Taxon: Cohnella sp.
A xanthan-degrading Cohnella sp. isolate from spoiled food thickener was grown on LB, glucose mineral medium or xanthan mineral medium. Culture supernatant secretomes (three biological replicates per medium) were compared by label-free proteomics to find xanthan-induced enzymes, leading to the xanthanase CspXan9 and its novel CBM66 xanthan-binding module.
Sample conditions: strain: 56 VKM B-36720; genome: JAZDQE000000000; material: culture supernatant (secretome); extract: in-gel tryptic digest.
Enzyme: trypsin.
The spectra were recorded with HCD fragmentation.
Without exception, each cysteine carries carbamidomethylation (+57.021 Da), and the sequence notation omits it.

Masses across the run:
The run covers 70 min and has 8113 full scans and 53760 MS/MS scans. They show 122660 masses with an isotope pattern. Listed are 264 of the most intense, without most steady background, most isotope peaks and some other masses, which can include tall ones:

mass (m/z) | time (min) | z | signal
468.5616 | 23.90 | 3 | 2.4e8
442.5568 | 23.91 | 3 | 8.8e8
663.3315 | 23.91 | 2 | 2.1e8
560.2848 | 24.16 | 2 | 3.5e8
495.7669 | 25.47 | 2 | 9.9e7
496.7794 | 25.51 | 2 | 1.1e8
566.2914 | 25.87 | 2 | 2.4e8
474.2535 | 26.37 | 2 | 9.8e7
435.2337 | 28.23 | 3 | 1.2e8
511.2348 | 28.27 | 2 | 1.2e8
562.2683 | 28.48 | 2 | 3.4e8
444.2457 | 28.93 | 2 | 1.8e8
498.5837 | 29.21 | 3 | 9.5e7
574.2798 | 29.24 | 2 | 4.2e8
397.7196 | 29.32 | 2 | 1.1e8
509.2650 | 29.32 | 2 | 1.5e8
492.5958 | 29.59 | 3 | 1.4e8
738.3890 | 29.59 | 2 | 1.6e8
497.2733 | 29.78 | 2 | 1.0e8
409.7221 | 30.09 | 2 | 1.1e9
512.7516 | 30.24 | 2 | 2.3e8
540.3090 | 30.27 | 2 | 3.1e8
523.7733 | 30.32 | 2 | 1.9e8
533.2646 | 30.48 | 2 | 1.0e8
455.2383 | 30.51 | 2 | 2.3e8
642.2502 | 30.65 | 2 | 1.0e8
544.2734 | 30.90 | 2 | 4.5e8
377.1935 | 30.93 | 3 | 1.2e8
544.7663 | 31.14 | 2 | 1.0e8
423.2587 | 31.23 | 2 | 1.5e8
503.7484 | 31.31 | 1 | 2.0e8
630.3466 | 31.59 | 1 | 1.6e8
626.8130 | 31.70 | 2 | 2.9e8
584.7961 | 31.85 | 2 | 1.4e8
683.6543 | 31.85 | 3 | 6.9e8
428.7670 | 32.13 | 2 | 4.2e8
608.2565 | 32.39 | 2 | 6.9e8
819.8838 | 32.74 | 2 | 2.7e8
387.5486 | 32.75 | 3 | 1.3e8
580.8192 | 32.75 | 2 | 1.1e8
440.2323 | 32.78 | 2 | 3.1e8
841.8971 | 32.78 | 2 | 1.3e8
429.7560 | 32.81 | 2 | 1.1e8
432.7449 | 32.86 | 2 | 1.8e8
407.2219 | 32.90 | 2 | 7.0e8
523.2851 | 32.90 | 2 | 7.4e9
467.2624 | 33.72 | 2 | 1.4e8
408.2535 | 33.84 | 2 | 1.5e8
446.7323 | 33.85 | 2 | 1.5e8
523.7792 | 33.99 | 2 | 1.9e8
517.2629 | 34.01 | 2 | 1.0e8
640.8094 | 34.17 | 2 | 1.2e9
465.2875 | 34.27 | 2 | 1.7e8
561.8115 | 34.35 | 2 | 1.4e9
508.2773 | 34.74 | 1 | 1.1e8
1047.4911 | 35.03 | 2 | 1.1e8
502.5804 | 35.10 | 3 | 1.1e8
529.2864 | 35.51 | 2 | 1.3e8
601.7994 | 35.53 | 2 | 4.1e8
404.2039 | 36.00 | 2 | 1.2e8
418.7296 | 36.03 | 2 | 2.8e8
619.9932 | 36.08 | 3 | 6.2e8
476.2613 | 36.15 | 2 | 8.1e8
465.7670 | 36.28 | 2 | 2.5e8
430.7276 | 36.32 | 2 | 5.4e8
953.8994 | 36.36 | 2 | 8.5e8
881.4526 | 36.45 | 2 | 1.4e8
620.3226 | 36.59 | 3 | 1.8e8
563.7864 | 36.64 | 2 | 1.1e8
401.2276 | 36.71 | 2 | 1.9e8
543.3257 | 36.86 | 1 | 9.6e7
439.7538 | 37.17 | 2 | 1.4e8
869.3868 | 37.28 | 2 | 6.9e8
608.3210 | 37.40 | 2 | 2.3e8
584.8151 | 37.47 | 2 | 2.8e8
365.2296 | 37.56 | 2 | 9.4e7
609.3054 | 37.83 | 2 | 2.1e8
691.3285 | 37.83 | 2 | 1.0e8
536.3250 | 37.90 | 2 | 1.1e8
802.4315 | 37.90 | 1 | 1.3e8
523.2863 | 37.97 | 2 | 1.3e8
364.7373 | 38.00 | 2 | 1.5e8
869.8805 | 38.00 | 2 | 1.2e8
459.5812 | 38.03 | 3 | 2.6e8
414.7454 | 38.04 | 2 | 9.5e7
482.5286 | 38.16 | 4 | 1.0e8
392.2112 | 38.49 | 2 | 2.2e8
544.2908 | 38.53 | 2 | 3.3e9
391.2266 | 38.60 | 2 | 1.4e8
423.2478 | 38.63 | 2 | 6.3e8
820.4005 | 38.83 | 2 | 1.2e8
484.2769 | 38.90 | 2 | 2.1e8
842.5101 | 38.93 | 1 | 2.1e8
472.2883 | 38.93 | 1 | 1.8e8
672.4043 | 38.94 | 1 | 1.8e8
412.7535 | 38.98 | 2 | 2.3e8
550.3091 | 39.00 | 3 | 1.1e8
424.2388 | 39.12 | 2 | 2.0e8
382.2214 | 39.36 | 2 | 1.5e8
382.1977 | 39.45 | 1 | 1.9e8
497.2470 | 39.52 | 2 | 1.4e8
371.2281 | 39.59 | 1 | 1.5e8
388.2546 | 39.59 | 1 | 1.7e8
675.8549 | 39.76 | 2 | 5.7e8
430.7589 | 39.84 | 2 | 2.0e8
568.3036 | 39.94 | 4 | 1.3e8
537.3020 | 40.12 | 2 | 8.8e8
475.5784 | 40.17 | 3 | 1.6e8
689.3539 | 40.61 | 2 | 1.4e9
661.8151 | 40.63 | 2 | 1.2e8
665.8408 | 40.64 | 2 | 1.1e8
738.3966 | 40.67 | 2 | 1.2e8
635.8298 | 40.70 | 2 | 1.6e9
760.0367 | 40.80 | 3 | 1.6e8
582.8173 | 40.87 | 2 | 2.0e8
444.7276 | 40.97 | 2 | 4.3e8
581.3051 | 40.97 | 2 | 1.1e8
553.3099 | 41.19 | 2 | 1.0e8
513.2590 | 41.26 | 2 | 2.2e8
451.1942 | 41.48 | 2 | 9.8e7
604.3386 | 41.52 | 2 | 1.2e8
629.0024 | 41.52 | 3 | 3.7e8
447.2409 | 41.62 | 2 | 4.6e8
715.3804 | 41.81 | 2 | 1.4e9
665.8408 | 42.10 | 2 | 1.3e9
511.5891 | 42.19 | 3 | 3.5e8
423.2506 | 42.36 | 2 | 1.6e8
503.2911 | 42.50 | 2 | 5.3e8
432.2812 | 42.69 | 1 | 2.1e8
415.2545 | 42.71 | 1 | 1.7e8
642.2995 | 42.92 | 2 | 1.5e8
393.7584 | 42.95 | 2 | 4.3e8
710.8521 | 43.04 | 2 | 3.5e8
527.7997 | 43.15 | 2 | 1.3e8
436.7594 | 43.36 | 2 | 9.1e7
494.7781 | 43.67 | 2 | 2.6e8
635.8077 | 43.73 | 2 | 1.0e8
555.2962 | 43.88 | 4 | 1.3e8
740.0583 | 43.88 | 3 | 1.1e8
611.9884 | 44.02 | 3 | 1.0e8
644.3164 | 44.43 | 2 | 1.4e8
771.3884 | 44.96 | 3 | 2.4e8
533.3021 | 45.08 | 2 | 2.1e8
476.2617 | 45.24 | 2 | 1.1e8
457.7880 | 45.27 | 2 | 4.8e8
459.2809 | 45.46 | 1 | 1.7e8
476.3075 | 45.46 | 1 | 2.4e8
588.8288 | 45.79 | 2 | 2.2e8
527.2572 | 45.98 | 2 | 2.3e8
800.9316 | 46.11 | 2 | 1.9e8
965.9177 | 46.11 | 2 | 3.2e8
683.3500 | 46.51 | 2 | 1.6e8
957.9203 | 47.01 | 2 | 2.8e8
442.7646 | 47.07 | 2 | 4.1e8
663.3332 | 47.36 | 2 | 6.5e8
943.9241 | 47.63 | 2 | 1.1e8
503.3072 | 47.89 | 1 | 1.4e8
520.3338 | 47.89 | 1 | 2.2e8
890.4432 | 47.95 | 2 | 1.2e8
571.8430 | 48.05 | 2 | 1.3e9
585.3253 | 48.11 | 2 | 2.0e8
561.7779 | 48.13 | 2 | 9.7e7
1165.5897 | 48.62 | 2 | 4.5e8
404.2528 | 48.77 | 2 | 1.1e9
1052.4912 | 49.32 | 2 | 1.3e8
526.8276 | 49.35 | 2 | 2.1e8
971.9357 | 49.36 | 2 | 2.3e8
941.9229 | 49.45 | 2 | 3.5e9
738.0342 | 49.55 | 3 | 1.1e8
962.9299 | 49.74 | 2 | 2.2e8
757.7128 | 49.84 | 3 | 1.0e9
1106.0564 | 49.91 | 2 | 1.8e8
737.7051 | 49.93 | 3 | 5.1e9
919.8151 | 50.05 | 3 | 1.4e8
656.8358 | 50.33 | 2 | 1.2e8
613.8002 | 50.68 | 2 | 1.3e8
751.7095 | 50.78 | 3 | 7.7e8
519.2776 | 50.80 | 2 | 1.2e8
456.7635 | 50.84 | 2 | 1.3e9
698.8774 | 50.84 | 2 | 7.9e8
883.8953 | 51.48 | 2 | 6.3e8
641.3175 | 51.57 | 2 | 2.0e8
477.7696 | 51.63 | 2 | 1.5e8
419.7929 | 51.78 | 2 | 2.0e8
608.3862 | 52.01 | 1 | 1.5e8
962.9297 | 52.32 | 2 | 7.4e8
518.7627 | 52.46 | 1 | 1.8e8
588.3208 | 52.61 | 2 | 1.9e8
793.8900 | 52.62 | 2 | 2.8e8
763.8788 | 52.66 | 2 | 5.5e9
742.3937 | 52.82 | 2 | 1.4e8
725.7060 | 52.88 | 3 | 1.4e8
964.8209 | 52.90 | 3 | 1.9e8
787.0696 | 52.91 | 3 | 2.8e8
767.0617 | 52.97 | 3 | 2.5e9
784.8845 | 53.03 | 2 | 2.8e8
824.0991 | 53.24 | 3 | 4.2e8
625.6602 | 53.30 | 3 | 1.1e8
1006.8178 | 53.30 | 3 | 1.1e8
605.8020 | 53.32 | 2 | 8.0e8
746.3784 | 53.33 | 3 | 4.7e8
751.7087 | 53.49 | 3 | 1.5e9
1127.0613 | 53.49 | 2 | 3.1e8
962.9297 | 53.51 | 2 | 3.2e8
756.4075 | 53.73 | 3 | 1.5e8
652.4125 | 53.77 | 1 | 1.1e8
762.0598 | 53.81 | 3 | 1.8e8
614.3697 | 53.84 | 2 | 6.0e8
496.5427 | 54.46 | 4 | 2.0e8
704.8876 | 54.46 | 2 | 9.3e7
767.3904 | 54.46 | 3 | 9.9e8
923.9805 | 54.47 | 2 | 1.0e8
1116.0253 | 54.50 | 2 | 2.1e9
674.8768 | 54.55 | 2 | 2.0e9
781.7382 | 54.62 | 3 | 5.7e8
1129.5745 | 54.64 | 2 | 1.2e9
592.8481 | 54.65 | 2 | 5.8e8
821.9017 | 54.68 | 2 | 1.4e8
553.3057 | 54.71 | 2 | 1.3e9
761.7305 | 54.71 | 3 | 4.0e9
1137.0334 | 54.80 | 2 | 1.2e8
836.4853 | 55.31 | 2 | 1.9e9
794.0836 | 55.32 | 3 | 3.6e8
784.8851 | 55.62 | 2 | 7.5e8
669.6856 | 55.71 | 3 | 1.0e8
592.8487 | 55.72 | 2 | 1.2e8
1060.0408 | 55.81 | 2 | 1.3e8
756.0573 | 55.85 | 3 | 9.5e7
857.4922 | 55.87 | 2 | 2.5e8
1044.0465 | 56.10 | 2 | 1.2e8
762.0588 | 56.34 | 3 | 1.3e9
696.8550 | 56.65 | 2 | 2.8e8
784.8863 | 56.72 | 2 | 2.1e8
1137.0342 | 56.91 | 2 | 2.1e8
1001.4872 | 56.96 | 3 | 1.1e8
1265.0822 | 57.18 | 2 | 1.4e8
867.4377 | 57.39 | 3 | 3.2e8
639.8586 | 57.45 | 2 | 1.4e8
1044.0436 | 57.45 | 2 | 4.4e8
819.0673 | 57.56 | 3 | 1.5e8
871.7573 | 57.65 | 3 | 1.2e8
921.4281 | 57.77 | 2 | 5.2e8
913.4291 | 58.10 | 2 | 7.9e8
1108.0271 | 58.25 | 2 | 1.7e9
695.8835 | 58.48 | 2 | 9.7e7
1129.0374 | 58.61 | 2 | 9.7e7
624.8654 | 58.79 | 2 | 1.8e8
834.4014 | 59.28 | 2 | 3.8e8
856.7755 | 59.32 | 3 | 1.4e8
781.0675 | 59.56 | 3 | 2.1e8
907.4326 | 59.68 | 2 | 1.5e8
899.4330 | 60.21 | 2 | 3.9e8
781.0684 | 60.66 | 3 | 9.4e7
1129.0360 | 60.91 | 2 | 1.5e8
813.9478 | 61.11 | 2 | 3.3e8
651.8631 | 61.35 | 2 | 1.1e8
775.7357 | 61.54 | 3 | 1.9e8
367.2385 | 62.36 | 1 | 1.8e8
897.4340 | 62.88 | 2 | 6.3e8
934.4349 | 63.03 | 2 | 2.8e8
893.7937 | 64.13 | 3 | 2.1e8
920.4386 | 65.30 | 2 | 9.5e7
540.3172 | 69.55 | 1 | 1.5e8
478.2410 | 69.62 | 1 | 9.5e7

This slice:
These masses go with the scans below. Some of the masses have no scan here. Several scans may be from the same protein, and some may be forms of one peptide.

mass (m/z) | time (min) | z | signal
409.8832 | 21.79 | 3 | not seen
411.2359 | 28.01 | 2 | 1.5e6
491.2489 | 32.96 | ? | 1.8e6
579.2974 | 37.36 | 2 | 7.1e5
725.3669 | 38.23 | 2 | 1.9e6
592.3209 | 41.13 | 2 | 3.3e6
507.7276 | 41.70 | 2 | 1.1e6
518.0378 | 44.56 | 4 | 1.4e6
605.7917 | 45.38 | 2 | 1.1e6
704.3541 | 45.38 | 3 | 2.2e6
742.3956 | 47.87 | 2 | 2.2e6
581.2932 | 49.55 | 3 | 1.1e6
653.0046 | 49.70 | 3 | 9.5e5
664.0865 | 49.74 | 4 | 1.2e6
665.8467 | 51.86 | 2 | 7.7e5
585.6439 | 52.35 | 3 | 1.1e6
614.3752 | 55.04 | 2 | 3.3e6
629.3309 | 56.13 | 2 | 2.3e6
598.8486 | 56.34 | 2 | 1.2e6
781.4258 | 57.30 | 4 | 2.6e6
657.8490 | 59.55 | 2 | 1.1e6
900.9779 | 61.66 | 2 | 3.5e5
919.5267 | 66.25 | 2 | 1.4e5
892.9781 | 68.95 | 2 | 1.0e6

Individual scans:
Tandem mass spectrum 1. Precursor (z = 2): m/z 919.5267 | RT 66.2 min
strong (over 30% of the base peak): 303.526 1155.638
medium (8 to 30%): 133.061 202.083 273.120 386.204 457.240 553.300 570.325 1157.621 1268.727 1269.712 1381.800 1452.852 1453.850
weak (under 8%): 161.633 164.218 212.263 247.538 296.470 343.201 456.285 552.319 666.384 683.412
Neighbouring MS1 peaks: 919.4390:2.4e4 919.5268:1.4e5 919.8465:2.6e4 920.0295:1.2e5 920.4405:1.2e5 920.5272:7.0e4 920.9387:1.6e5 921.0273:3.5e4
Peak annotations: 1155.638 is y11 | 1268.727 is y12 | 1381.800 is y13 | 1452.852 is y14 | 202.083 is b2 | 273.120 is b3 | 386.204 is b4 | 457.240 is b5 | 570.325 is b6 | 683.412 is b7 | 552.319 is b6-H2O | 553.300 is b6-NH3 | 666.384 is b7-NH3 | 343.201 is internal SAIA | 1453.850 is y14 iso1
Best hit: NSAIALLPAAILAESEVR, high, 90%

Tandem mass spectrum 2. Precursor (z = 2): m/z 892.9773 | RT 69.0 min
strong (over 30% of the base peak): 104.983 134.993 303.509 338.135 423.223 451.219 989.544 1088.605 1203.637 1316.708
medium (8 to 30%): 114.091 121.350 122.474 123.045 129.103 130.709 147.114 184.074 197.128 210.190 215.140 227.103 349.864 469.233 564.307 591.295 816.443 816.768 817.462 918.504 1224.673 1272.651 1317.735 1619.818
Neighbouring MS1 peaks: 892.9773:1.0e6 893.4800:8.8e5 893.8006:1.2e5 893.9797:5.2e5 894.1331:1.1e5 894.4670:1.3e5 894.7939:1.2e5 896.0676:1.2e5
Peak annotations: 147.114 is y1 | 591.295 is y6 | 817.462 is y8 | 918.504 is y9 | 989.544 is y10 | 1088.605 is y11 | 1203.637 is y12 | 1316.708 is y13 | 227.103 is b2 | 469.233 is b4 | 129.103 is y1-H2O | 338.135 is b3-H2O | 451.219 is b4-H2O | 564.307 is b5-H2O | 197.128 is internal TL-H2O | 215.140 is internal TL
Best hit: EPEIIDVATLLNAMGAK, very high, 99%

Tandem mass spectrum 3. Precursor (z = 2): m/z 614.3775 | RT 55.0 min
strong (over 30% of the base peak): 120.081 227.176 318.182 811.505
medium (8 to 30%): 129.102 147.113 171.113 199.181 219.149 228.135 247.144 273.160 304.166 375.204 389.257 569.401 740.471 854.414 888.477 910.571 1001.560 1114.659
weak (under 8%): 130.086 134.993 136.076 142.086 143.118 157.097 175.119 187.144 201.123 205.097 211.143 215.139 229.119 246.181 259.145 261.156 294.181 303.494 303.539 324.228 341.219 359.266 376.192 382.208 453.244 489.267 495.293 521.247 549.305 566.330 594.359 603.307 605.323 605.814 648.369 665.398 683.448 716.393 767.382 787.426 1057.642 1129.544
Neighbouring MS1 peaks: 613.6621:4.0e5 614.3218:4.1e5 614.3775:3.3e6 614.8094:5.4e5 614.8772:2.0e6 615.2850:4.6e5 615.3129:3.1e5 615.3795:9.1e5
Peak annotations: 147.113 is y1 | 246.181 is y2 | 359.266 is y3 | 569.401 is y5 | 683.448 is y6 | 740.471 is y7 | 811.505 is y8 | 910.571 is y9 | 1057.642 is y10 | 1114.659 is y11 | 171.113 is b2 | 318.182 is b3 | 129.102 is y1-H2O | 130.086 is y1-NH3 | 143.118 is a2 | 199.181 is internal LI-CO | 205.097 is internal GF | 211.143 is internal PL | 219.149 is internal FV-CO | 227.176 is internal LI | 228.135 is internal VAG | 247.144 is internal FV | 304.166 is internal GFV | 324.228 is internal PLI | 375.204 is internal GFVA | 382.208 is internal GNPL | 120.081 is immonium F
Best hit: IGFVAGNPLIVK, very high, 99%

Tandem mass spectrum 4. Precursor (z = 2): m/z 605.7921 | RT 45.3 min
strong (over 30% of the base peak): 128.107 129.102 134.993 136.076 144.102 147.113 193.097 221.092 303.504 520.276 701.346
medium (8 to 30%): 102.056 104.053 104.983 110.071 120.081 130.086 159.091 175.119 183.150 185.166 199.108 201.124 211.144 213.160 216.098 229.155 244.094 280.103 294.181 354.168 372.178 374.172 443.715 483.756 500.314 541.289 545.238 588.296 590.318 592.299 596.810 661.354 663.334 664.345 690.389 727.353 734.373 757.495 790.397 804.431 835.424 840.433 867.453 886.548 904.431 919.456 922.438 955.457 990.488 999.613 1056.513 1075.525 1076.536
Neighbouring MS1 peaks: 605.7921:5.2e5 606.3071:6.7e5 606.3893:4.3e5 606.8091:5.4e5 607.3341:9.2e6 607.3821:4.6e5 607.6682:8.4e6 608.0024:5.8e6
Peak annotations: 147.113 is y1 | 294.181 is y2 | 520.276 is y4 | 690.389 is y6 | 804.431 is y7 | 919.456 is y8 | 990.488 is y9 | 221.092 is b2 | 129.102 is y1-H2O | 130.086 is y1-NH3 | 193.097 is a2 | 374.172 is internal PEF | 102.056 is immonium E | 120.081 is immonium F | 136.076 is immonium Y
Best hit: GYADNGIPEFK, very high, 99%

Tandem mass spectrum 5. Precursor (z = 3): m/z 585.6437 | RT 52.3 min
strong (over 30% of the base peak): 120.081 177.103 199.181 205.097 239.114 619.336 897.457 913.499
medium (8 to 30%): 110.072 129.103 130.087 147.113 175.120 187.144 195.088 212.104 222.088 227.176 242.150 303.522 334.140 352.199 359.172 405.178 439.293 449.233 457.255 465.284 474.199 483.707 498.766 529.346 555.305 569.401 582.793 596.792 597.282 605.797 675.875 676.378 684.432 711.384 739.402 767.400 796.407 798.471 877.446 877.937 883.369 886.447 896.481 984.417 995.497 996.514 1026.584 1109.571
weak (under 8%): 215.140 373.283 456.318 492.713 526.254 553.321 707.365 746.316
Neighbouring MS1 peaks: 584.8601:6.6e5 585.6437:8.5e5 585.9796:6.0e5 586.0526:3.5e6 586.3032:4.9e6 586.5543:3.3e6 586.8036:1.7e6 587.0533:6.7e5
Peak annotations: 175.120 is y1 | 553.321 is y5 | 796.407 is y7 | 897.457 is y8 | 449.233 is y8++ | 996.514 is y9 | 498.766 is y9++ | 555.305 is y10++ | 619.336 is y12++ | 675.875 is y13++ | 711.384 is y14++ | 205.097 is b2 | 334.140 is b3 | 405.178 is b4 | 767.400 is y15-NH3++ | 177.103 is a2 | 242.150 is internal ALG | 110.072 is immonium H | 120.081 is immonium F | 676.378 is y13++ iso1
Best hit: GFEALGAIVTNEHGAIR, very high, 99%

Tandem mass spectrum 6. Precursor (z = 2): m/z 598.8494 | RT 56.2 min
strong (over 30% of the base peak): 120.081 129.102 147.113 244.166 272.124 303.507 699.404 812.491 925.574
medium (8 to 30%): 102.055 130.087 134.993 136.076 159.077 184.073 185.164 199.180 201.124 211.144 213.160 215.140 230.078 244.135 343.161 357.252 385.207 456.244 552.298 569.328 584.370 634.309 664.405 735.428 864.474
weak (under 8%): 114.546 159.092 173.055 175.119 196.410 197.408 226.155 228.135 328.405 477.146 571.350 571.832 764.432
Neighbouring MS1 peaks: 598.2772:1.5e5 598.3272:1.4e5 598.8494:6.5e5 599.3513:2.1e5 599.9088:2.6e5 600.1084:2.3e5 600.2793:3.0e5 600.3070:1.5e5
Peak annotations: 147.113 is y1 | 244.166 is y2 | 357.252 is y3 | 584.370 is y5 | 699.404 is y6 | 812.491 is y7 | 925.574 is y8 | 173.055 is b2 | 272.124 is b3 | 385.207 is b4 | 129.102 is y1-H2O | 130.087 is y1-NH3 | 226.155 is y2-H2O | 185.164 is internal VL-CO | 211.144 is internal IP | 213.160 is internal VL | 228.135 is internal NI | 230.078 is internal DN | 343.161 is internal IDN | 456.244 is internal LIDN
Best hit: GDVLIDNIIPK, very high, 99%

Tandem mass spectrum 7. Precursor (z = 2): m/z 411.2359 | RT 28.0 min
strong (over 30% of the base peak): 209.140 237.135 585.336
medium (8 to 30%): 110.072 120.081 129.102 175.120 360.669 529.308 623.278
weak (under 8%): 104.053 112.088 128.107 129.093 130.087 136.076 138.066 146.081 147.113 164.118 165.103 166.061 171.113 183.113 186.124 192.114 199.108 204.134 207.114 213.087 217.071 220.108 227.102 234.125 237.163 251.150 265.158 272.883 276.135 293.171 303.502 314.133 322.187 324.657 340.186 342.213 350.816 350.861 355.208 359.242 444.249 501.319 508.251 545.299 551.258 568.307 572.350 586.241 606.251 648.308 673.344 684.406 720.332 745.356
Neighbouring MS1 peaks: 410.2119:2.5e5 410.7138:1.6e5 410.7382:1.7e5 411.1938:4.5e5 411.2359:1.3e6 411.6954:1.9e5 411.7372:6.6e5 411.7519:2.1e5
Peak annotations: 175.120 is y1 | 359.242 is y3 | 585.336 is y5 | 293.171 is y5++ | 684.406 is y6 | 237.135 is b2 | 342.213 is y3-NH3 | 568.307 is y5-NH3 | 209.140 is a2 | 227.102 is internal PE | 340.186 is internal PEL | 110.072 is immonium H | 112.088 is immonium R-NH3
Best hit: HVPELAR, moderate, 75% or another sequence or form, very low, 25%
Further peaks fit a co-eluting peptide: TPDGEFR (2+, m/z 411.19): 199.108 is b2 | 314.133 is b3 | 322.187 is y2 | 508.251 is y4 | 623.278 is y5 | 720.332 is y6

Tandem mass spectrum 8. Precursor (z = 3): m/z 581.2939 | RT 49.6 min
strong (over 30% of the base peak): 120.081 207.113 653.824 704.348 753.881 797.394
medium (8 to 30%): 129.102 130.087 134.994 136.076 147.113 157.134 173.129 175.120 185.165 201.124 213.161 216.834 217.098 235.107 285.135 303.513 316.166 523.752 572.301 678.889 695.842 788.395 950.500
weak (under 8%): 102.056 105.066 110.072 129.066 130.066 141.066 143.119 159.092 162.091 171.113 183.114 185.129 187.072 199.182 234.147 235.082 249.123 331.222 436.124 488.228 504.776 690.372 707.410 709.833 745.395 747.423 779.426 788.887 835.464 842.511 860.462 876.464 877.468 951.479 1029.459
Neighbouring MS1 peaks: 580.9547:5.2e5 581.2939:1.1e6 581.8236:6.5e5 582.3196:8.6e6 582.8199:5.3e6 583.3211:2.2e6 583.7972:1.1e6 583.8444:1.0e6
Peak annotations: 175.120 is y1 | 331.222 is y2 | 488.228 is y8++ | 523.752 is y9++ | 653.824 is y11++ | 704.348 is y12++ | 753.881 is y13++ | 797.394 is y14++ | 235.107 is b2 | 1029.459 is y9-NH3 | 695.842 is y12-NH3++ | 788.395 is y14-H2O++ | 788.887 is y14-NH3++ | 217.098 is b2-H2O | 316.166 is b3-H2O | 876.464 is b9-H2O | 207.113 is a2 | 129.066 is internal AG | 157.134 is internal LA-CO | 173.129 is internal VT-CO | 183.114 is internal VT-H2O | 185.129 is internal LA | 187.072 is internal GE | 201.124 is internal VT | 249.123 is internal TF | 102.056 is immonium E | 120.081 is immonium F | 877.468 is b9-H2O iso1
Best hit: FSVTFLAAGEEEERR as its M+1 isotope, very high, 99%

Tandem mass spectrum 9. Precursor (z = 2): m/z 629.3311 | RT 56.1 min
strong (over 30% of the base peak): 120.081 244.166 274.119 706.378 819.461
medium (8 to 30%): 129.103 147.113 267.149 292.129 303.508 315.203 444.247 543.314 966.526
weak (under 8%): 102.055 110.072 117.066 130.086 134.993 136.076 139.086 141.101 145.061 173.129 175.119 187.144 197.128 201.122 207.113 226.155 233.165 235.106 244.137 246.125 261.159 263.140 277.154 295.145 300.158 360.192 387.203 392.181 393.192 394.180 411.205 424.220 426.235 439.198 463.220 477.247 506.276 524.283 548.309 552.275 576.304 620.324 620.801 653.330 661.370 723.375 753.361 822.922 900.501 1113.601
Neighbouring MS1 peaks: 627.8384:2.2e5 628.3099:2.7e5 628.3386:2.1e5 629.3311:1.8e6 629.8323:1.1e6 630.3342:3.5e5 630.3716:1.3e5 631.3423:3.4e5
Peak annotations: 147.113 is y1 | 244.166 is y2 | 315.203 is y3 | 444.247 is y4 | 543.314 is y5 | 706.378 is y6 | 819.461 is y7 | 966.526 is y8 | 1113.601 is y9 | 145.061 is b2 | 292.129 is b3 | 439.198 is b4 | 129.103 is y1-H2O | 130.086 is y1-NH3 | 226.155 is y2-H2O | 426.235 is y4-H2O | 274.119 is b3-H2O | 117.066 is a2 | 411.205 is a4 | 620.324 is prec-H2O++ | 207.113 is internal SF-CO | 233.165 is internal FL-CO | 235.106 is internal SF | 261.159 is internal FL | 263.140 is internal YV | 267.149 is internal FF-CO | 277.154 is internal LY | 295.145 is internal FF | 300.158 is internal VEA | 392.181 is internal YVE | 463.220 is internal YVEA | 102.055 is immonium E | 120.081 is immonium F | 136.076 is immonium Y
Best hit: GSFFLYVEAPK, very high, 99%

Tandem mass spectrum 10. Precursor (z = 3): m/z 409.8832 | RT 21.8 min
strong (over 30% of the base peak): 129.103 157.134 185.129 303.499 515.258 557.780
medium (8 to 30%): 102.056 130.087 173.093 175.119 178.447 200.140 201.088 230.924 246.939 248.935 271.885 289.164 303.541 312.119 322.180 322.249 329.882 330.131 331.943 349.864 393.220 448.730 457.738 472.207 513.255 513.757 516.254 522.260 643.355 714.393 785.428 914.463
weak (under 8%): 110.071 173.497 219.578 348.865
Peak annotations: 175.119 is y1 | 289.164 is y2 | 515.258 is y4 | 643.355 is y5 | 322.180 is y5++ | 714.393 is y6 | 785.428 is y7 | 393.220 is y7++ | 914.463 is y8 | 457.738 is y8++ | 522.260 is y9++ | 557.780 is y10++ | 185.129 is b2 | 448.730 is y8-H2O++ | 513.255 is y9-H2O++ | 157.134 is a2 | 173.093 is internal AE-CO | 200.140 is internal AK | 201.088 is internal AE | 312.119 is internal AEE-H2O | 330.131 is internal AEE | 102.056 is immonium E
Best hit: LAEEAAKPENR, very high, 99%

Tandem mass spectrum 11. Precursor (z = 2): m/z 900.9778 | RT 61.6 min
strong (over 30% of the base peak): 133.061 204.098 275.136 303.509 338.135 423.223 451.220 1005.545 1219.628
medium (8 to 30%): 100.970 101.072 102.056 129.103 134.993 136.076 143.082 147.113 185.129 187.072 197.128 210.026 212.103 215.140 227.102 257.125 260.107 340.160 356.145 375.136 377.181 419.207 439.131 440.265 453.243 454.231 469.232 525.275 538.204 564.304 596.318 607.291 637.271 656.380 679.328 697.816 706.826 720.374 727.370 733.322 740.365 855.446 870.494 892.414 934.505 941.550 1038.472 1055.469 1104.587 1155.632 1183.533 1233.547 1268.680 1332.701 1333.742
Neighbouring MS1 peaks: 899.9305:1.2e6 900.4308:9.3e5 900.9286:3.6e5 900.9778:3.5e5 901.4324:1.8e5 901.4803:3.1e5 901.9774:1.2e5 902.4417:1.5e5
Against scan 2, this peptide measures about 16.00 Da heavier. The peaks in common include scan 2's b2, b4 and y1. Shifted by that mass: scan 2's y6 to 607.291, y9 to 934.505, y10 to 1005.545, y11 to 1104.587, y12 to 1219.628.
Peak annotations: 147.113 is y1 | 607.291 is y6 | 720.374 is y7 | 934.505 is y9 | 1005.545 is y10 | 1104.587 is y11 | 1219.628 is y12 | 1332.701 is y13 | 227.102 is b2 | 356.145 is b3 | 469.232 is b4 | 129.103 is y1-H2O | 1155.632 is y12-CH4SO | 338.135 is b3-H2O | 451.220 is b4-H2O | 564.304 is b5-H2O | 679.328 is b6-H2O | 102.056 is a1
Best hit: EPEIIDVATLLNAM[Oxidation]GAK, very high, 99%

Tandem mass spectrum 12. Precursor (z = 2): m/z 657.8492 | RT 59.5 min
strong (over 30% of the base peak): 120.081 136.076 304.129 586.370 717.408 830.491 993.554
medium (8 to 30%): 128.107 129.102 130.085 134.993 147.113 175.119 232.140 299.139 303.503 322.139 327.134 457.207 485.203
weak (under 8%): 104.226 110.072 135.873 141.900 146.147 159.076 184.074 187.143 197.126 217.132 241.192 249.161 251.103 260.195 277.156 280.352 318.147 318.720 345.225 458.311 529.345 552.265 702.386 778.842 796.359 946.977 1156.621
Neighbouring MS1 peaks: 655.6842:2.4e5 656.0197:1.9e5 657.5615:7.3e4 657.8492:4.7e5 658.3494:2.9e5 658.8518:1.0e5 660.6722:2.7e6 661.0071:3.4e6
Peak annotations: 175.119 is y1 | 232.140 is y2 | 345.225 is y3 | 458.311 is y4 | 529.345 is y5 | 586.370 is y6 | 717.408 is y7 | 830.491 is y8 | 993.554 is y9 | 1156.621 is y10 | 159.076 is b2 | 322.139 is b3 | 485.203 is b4 | 304.129 is b3-H2O | 457.207 is a4 | 249.161 is internal YL-CO | 251.103 is internal SY | 277.156 is internal YL | 299.139 is internal YY-CO | 327.134 is internal YY | 136.076 is immonium Y
Best hit: ASYYLMGALLGR, very high, 99%

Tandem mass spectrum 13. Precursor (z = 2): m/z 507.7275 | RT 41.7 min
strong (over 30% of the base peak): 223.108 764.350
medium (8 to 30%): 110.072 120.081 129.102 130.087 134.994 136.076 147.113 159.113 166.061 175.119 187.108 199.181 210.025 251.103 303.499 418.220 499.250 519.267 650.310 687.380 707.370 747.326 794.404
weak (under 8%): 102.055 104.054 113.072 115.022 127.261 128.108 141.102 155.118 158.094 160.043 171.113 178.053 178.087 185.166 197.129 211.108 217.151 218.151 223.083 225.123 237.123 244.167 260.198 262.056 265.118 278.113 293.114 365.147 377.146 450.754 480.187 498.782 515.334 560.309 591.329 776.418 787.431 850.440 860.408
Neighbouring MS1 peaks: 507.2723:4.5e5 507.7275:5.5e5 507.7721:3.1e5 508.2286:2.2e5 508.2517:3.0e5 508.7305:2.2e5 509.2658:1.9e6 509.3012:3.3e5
Peak annotations: 175.119 is y1 | 418.220 is y3 | 519.267 is y4 | 650.310 is y5 | 764.350 is y6 | 251.103 is b2 | 365.147 is b3 | 158.094 is y1-NH3 | 747.326 is y6-NH3 | 223.108 is a2 | 278.113 is internal YN | 104.054 is immonium M | 136.076 is immonium Y
Best hit: SYNMTGWR, very high, 99%

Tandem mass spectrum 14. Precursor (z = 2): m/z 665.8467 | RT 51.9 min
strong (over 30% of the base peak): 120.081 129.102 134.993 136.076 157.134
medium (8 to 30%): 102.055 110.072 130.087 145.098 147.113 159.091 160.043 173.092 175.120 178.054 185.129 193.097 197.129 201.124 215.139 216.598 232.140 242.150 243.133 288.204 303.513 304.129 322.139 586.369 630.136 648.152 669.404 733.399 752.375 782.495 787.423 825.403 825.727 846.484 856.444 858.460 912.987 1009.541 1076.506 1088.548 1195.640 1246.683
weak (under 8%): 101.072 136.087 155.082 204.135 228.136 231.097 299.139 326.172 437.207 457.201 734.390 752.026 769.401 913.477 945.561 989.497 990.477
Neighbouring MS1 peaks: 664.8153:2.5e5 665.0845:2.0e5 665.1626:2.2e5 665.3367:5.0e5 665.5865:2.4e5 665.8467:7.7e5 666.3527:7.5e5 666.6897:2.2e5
Compared with scan 12, the neutral mass is about 16.00 Da heavier. Recurring here: that scan's b3, y1, y2 and y6. Moved by the same mass: that scan's y7 to 733.399, y8 to 846.484, y9 to 1009.541.
Peak annotations: 175.120 is y1 | 232.140 is y2 | 586.369 is y6 | 733.399 is y7 | 846.484 is y8 | 1009.541 is y9 | 322.139 is b3 | 669.404 is y7-CH4SO | 1195.640 is y11-CH4SO | 304.129 is b3-H2O | 242.150 is internal GAL | 136.076 is immonium Y
Best hit: ASYYLM[Oxidation]GALLGR, very high, 99%

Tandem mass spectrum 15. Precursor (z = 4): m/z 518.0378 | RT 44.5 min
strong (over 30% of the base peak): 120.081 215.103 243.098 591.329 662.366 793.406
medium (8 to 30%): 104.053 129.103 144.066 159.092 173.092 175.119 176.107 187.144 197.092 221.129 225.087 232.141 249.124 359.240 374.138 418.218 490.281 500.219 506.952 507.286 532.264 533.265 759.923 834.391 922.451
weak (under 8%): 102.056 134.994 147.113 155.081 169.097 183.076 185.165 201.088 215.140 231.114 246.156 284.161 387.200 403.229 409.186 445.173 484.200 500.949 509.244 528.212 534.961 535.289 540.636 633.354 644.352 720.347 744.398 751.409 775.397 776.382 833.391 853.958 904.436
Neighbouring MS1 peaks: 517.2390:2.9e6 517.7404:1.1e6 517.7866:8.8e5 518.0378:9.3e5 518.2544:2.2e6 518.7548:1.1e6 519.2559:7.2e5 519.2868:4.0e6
Peak annotations: -
Best hit: none found

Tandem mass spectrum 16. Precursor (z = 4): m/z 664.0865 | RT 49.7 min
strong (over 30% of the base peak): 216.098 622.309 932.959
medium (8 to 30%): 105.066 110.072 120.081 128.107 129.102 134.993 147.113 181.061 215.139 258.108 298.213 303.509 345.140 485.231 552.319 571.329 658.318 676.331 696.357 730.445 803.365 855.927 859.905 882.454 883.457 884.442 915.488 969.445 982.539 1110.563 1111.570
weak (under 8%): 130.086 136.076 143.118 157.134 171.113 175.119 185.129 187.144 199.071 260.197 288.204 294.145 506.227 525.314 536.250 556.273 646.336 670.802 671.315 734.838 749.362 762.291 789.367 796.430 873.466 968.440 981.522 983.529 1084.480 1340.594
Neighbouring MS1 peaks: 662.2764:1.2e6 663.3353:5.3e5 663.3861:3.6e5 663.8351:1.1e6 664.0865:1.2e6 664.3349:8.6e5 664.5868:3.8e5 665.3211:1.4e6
Peak annotations: 147.113 is y1 | 260.197 is y2 | 525.314 is y4 | 552.319 is y9++ | 855.927 is y14++ | 884.442 is y15++ | 932.959 is y16++ | 622.309 is y16+++ | 506.227 is b5 | 676.331 is b7 | 129.102 is y1-H2O | 130.086 is y1-NH3 | 658.318 is b7-H2O | 258.108 is internal GEA | 110.072 is immonium H | 120.081 is immonium F
Best hit: FGEATIGLPGGCNFEPRPIDQHIK, high, 90%

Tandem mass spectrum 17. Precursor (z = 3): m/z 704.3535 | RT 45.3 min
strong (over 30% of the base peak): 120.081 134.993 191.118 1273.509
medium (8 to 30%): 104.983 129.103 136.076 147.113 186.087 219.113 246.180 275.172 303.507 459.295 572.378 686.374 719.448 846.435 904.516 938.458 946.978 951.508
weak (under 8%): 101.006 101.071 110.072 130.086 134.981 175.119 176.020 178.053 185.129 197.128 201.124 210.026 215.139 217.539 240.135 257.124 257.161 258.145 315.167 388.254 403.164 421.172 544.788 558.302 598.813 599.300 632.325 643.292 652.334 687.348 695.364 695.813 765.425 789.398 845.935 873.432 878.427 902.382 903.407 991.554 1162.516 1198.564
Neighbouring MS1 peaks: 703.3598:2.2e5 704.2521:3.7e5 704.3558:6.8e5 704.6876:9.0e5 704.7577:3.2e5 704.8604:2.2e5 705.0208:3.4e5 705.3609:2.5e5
Peak annotations: 147.113 is y1 | 275.172 is y2 | 388.254 is y3 | 459.295 is y4 | 572.378 is y5 | 719.448 is y6 | 904.516 is y8 | 991.554 is y9 | 789.398 is y14++ | 845.935 is y15++ | 946.978 is y17++ | 219.113 is b2 | 421.172 is b4 | 129.103 is y1-H2O | 130.086 is y1-NH3 | 257.161 is y2-H2O | 258.145 is y2-NH3 | 544.788 is y10-H2O++ | 938.458 is y17-NH3++ | 403.164 is b4-H2O | 191.118 is a2 | 185.129 is internal IA | 186.087 is internal GQ | 101.071 is immonium Q | 120.081 is immonium F | 846.435 is y15++ iso1
Best hit: AFSDIKDNNDSGQFIAIQK, very high, 99%

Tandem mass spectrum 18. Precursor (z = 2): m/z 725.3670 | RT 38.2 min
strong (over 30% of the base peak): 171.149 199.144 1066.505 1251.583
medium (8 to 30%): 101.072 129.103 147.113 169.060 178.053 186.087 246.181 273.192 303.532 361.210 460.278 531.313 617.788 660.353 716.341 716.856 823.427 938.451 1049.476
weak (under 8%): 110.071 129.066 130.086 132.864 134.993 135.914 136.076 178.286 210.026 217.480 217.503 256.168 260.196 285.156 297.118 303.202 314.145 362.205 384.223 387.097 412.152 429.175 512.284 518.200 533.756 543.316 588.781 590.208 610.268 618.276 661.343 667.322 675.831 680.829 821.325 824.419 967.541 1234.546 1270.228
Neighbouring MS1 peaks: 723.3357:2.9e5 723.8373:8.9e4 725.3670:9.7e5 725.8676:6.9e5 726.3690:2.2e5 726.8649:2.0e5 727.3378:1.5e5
Peak annotations: 147.113 is y1 | 246.181 is y2 | 361.210 is y3 | 460.278 is y4 | 531.313 is y5 | 660.353 is y6 | 823.427 is y7 | 938.451 is y8 | 1066.505 is y9 | 533.756 is y9++ | 1251.583 is y11 | 675.831 is y12++ | 199.144 is b2 | 256.168 is b3 | 384.223 is b4 | 512.284 is b5 | 129.103 is y1-H2O | 130.086 is y1-NH3 | 1049.476 is y9-NH3 | 588.781 is y10-H2O++ | 1234.546 is y11-NH3 | 617.788 is y11-NH3++ | 667.322 is y12-NH3++ | 171.149 is a2 | 716.856 is prec-NH3++ | 186.087 is internal GQ | 285.156 is internal VGQ | 314.145 is internal GQQ | 429.175 is internal GQQD | 101.072 is immonium Q | 136.076 is immonium Y
Best hit: VVGQQDYEAVDVK, very high, 99%

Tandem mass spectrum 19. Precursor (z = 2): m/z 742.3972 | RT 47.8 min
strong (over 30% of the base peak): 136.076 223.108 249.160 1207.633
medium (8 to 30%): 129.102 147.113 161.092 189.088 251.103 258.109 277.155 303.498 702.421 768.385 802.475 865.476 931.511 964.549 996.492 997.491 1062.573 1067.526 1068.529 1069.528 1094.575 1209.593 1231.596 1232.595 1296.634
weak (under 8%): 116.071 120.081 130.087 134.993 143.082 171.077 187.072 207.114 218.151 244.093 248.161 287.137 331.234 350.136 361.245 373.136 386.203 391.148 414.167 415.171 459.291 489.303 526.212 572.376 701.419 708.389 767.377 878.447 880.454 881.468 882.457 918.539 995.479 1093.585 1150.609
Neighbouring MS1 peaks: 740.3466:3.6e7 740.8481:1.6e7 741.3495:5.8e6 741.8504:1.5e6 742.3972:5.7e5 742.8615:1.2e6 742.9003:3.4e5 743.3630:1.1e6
Peak annotations: 147.113 is y1 | 248.161 is y2 | 361.245 is y3 | 489.303 is y4 | 702.421 is y6 | 865.476 is y7 | 964.549 is y8 | 1093.585 is y9 | 1150.609 is y10 | 1207.633 is y11 | 277.155 is b2 | 995.479 is b9 | 129.102 is y1-H2O | 130.087 is y1-NH3 | 249.160 is a2 | 187.072 is internal GE | 244.093 is internal GGE | 136.076 is immonium Y
Best hit: YLGGEVYNVQLTK, very high, 99%

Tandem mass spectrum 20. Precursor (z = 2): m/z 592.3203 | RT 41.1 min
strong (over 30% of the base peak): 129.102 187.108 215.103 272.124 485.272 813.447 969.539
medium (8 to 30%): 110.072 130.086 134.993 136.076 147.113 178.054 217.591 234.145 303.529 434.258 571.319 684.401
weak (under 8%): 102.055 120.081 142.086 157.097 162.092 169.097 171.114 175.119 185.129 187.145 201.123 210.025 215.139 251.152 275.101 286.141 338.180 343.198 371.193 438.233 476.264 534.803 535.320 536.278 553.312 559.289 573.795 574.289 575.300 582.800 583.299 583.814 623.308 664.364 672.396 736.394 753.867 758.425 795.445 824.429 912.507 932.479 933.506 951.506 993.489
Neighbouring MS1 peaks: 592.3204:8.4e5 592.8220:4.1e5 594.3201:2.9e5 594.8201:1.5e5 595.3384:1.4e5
Peak annotations: 147.113 is y1 | 234.145 is y2 | 434.258 is y4 | 571.319 is y5 | 684.401 is y6 | 813.447 is y7 | 912.507 is y8 | 969.539 is y9 | 485.272 is y9++ | 534.803 is y10++ | 215.103 is b2 | 272.124 is b3 | 371.193 is b4 | 129.102 is y1-H2O | 130.086 is y1-NH3 | 553.312 is y5-H2O | 476.264 is y9-H2O++ | 932.479 is b9-H2O | 187.108 is a2 | 343.198 is a4 | 157.097 is internal VG | 201.123 is internal SL | 251.152 is internal LH | 286.141 is internal GVE | 338.180 is internal LHS | 102.055 is immonium E | 110.072 is immonium H
Best hit: DVGVELHSLSK, very high, 99%

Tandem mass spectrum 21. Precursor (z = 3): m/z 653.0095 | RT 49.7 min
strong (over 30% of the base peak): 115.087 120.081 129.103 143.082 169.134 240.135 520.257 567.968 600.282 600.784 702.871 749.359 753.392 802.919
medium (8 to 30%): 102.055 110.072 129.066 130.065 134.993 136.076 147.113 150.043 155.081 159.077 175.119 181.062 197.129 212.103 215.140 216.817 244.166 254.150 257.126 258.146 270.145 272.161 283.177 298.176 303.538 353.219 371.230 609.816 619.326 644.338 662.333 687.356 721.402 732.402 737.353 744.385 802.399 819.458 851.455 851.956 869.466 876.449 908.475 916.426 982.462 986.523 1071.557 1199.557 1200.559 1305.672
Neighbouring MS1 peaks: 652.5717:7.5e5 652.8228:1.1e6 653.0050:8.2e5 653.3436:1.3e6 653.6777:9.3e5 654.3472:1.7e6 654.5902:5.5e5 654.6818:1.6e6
Peak annotations: 175.119 is y1 | 916.426 is y8 | 1199.557 is y10 | 600.282 is y10++ | 258.146 is b2 | 371.230 is b3 | 240.135 is b2-H2O | 353.219 is b3-H2O | 662.333 is b12-H2O++ | 102.055 is a1 | 110.072 is immonium H | 120.081 is immonium F | 600.784 is y10++ iso1 | 1200.559 is y10 iso1
Best hit: EKLISSVPWDDAGHFVR as its M+1 isotope, low, 55% or another sequence or form, low, 45%

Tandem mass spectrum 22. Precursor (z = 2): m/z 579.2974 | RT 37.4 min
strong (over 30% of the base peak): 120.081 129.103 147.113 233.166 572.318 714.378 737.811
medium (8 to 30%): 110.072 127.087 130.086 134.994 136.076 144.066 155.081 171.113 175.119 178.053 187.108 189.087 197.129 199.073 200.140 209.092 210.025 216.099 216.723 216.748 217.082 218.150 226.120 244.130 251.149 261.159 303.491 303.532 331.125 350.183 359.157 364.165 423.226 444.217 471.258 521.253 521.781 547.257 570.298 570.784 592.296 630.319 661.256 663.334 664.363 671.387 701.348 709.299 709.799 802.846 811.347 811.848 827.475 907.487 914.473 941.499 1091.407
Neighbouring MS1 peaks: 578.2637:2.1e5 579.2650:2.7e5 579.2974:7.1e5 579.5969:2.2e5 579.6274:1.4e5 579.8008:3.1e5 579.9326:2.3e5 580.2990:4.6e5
Peak annotations: 147.113 is y1 | 423.226 is y3 | 714.378 is y5 | 827.475 is y6 | 941.499 is y7 | 471.258 is y7++ | 521.781 is y8++ | 217.082 is b2 | 331.125 is b3 | 444.217 is b4 | 129.103 is y1-H2O | 130.086 is y1-NH3 | 199.073 is b2-H2O | 189.087 is a2 | 570.298 is prec-H2O++ | 570.784 is prec-NH3++ | 120.081 is immonium F | 136.076 is immonium Y
Best hit: DTNIYKFEK, very high, 99%

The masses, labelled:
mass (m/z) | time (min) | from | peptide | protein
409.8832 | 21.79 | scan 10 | LAEEAAKPENR | Aminotransferase (A0ABT6TII2)
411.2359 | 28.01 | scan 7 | HVPELAR (uncertain) | murA, if the peptide is right
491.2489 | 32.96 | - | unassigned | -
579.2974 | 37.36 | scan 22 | DTNIYKFEK | Aminotransferase (A0ABT6TII2)
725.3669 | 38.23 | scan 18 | VVGQQDYEAVDVK | murA
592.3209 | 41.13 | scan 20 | DVGVELHSLSK | Aminotransferase (A0ABT6TII2)
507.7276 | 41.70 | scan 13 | SYNMTGWR | Aminotransferase (A0ABT6TII2)
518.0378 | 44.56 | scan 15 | unassigned | -
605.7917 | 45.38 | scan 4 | GYADNGIPEFK | Aminotransferase (A0ABT6TII2)
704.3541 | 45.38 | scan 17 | AFSDIKDNNDSGQFIAIQK | Aminotransferase (A0ABT6TII2)
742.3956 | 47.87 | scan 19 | YLGGEVYNVQLTK | a variant or close relative of Aminotransferase (A0ABT6TII2)
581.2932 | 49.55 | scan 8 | FSVTFLAAGEEEERR as its M+1 isotope | Aminotransferase (A0ABT6TII2)
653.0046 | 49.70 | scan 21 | EKLISSVPWDDAGHFVR as its M+1 isotope (uncertain) | Aminotransferase (A0ABT6TII2), if the peptide is right
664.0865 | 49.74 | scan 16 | FGEATIGLPGGCNFEPRPIDQHIK | murA
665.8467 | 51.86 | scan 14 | ASYYLM[Oxidation]GALLGR | murA
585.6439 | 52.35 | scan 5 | GFEALGAIVTNEHGAIR | murA
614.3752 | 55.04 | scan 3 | IGFVAGNPLIVK | Aminotransferase (A0ABT6TII2)
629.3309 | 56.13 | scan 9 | GSFFLYVEAPK | Aminotransferase (A0ABT6TII2)
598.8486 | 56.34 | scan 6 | GDVLIDNIIPK | murA
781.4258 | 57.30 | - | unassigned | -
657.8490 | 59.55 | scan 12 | ASYYLMGALLGR | murA
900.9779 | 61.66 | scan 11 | EPEIIDVATLLNAM[Oxidation]GAK | murA
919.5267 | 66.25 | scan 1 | NSAIALLPAAILAESEVR | murA
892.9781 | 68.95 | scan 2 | EPEIIDVATLLNAMGAK | murA

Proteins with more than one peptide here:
- Scans 1, 2, 5, 6, 11, 12, 14, 16 and 18: 7 peptides of UDP-N-acetylglucosamine 1-carboxyvinyltransferase (murA, A0ABT6TPT7, Cohnella hashimotonis). These scans cover residues 23-40, 93-145, 188-204, 247-257 and 282-294 of its 416 residues. Scan 7 may belong here too.
- Scans 3, 4, 8, 9, 10, 13, 17, 19, 20 and 22: 10 peptides of Aminotransferase (KB449_16280, A0ABT6TII2, Cohnella hashimotonis) or of its close relatives. Scan 21 may belong here too.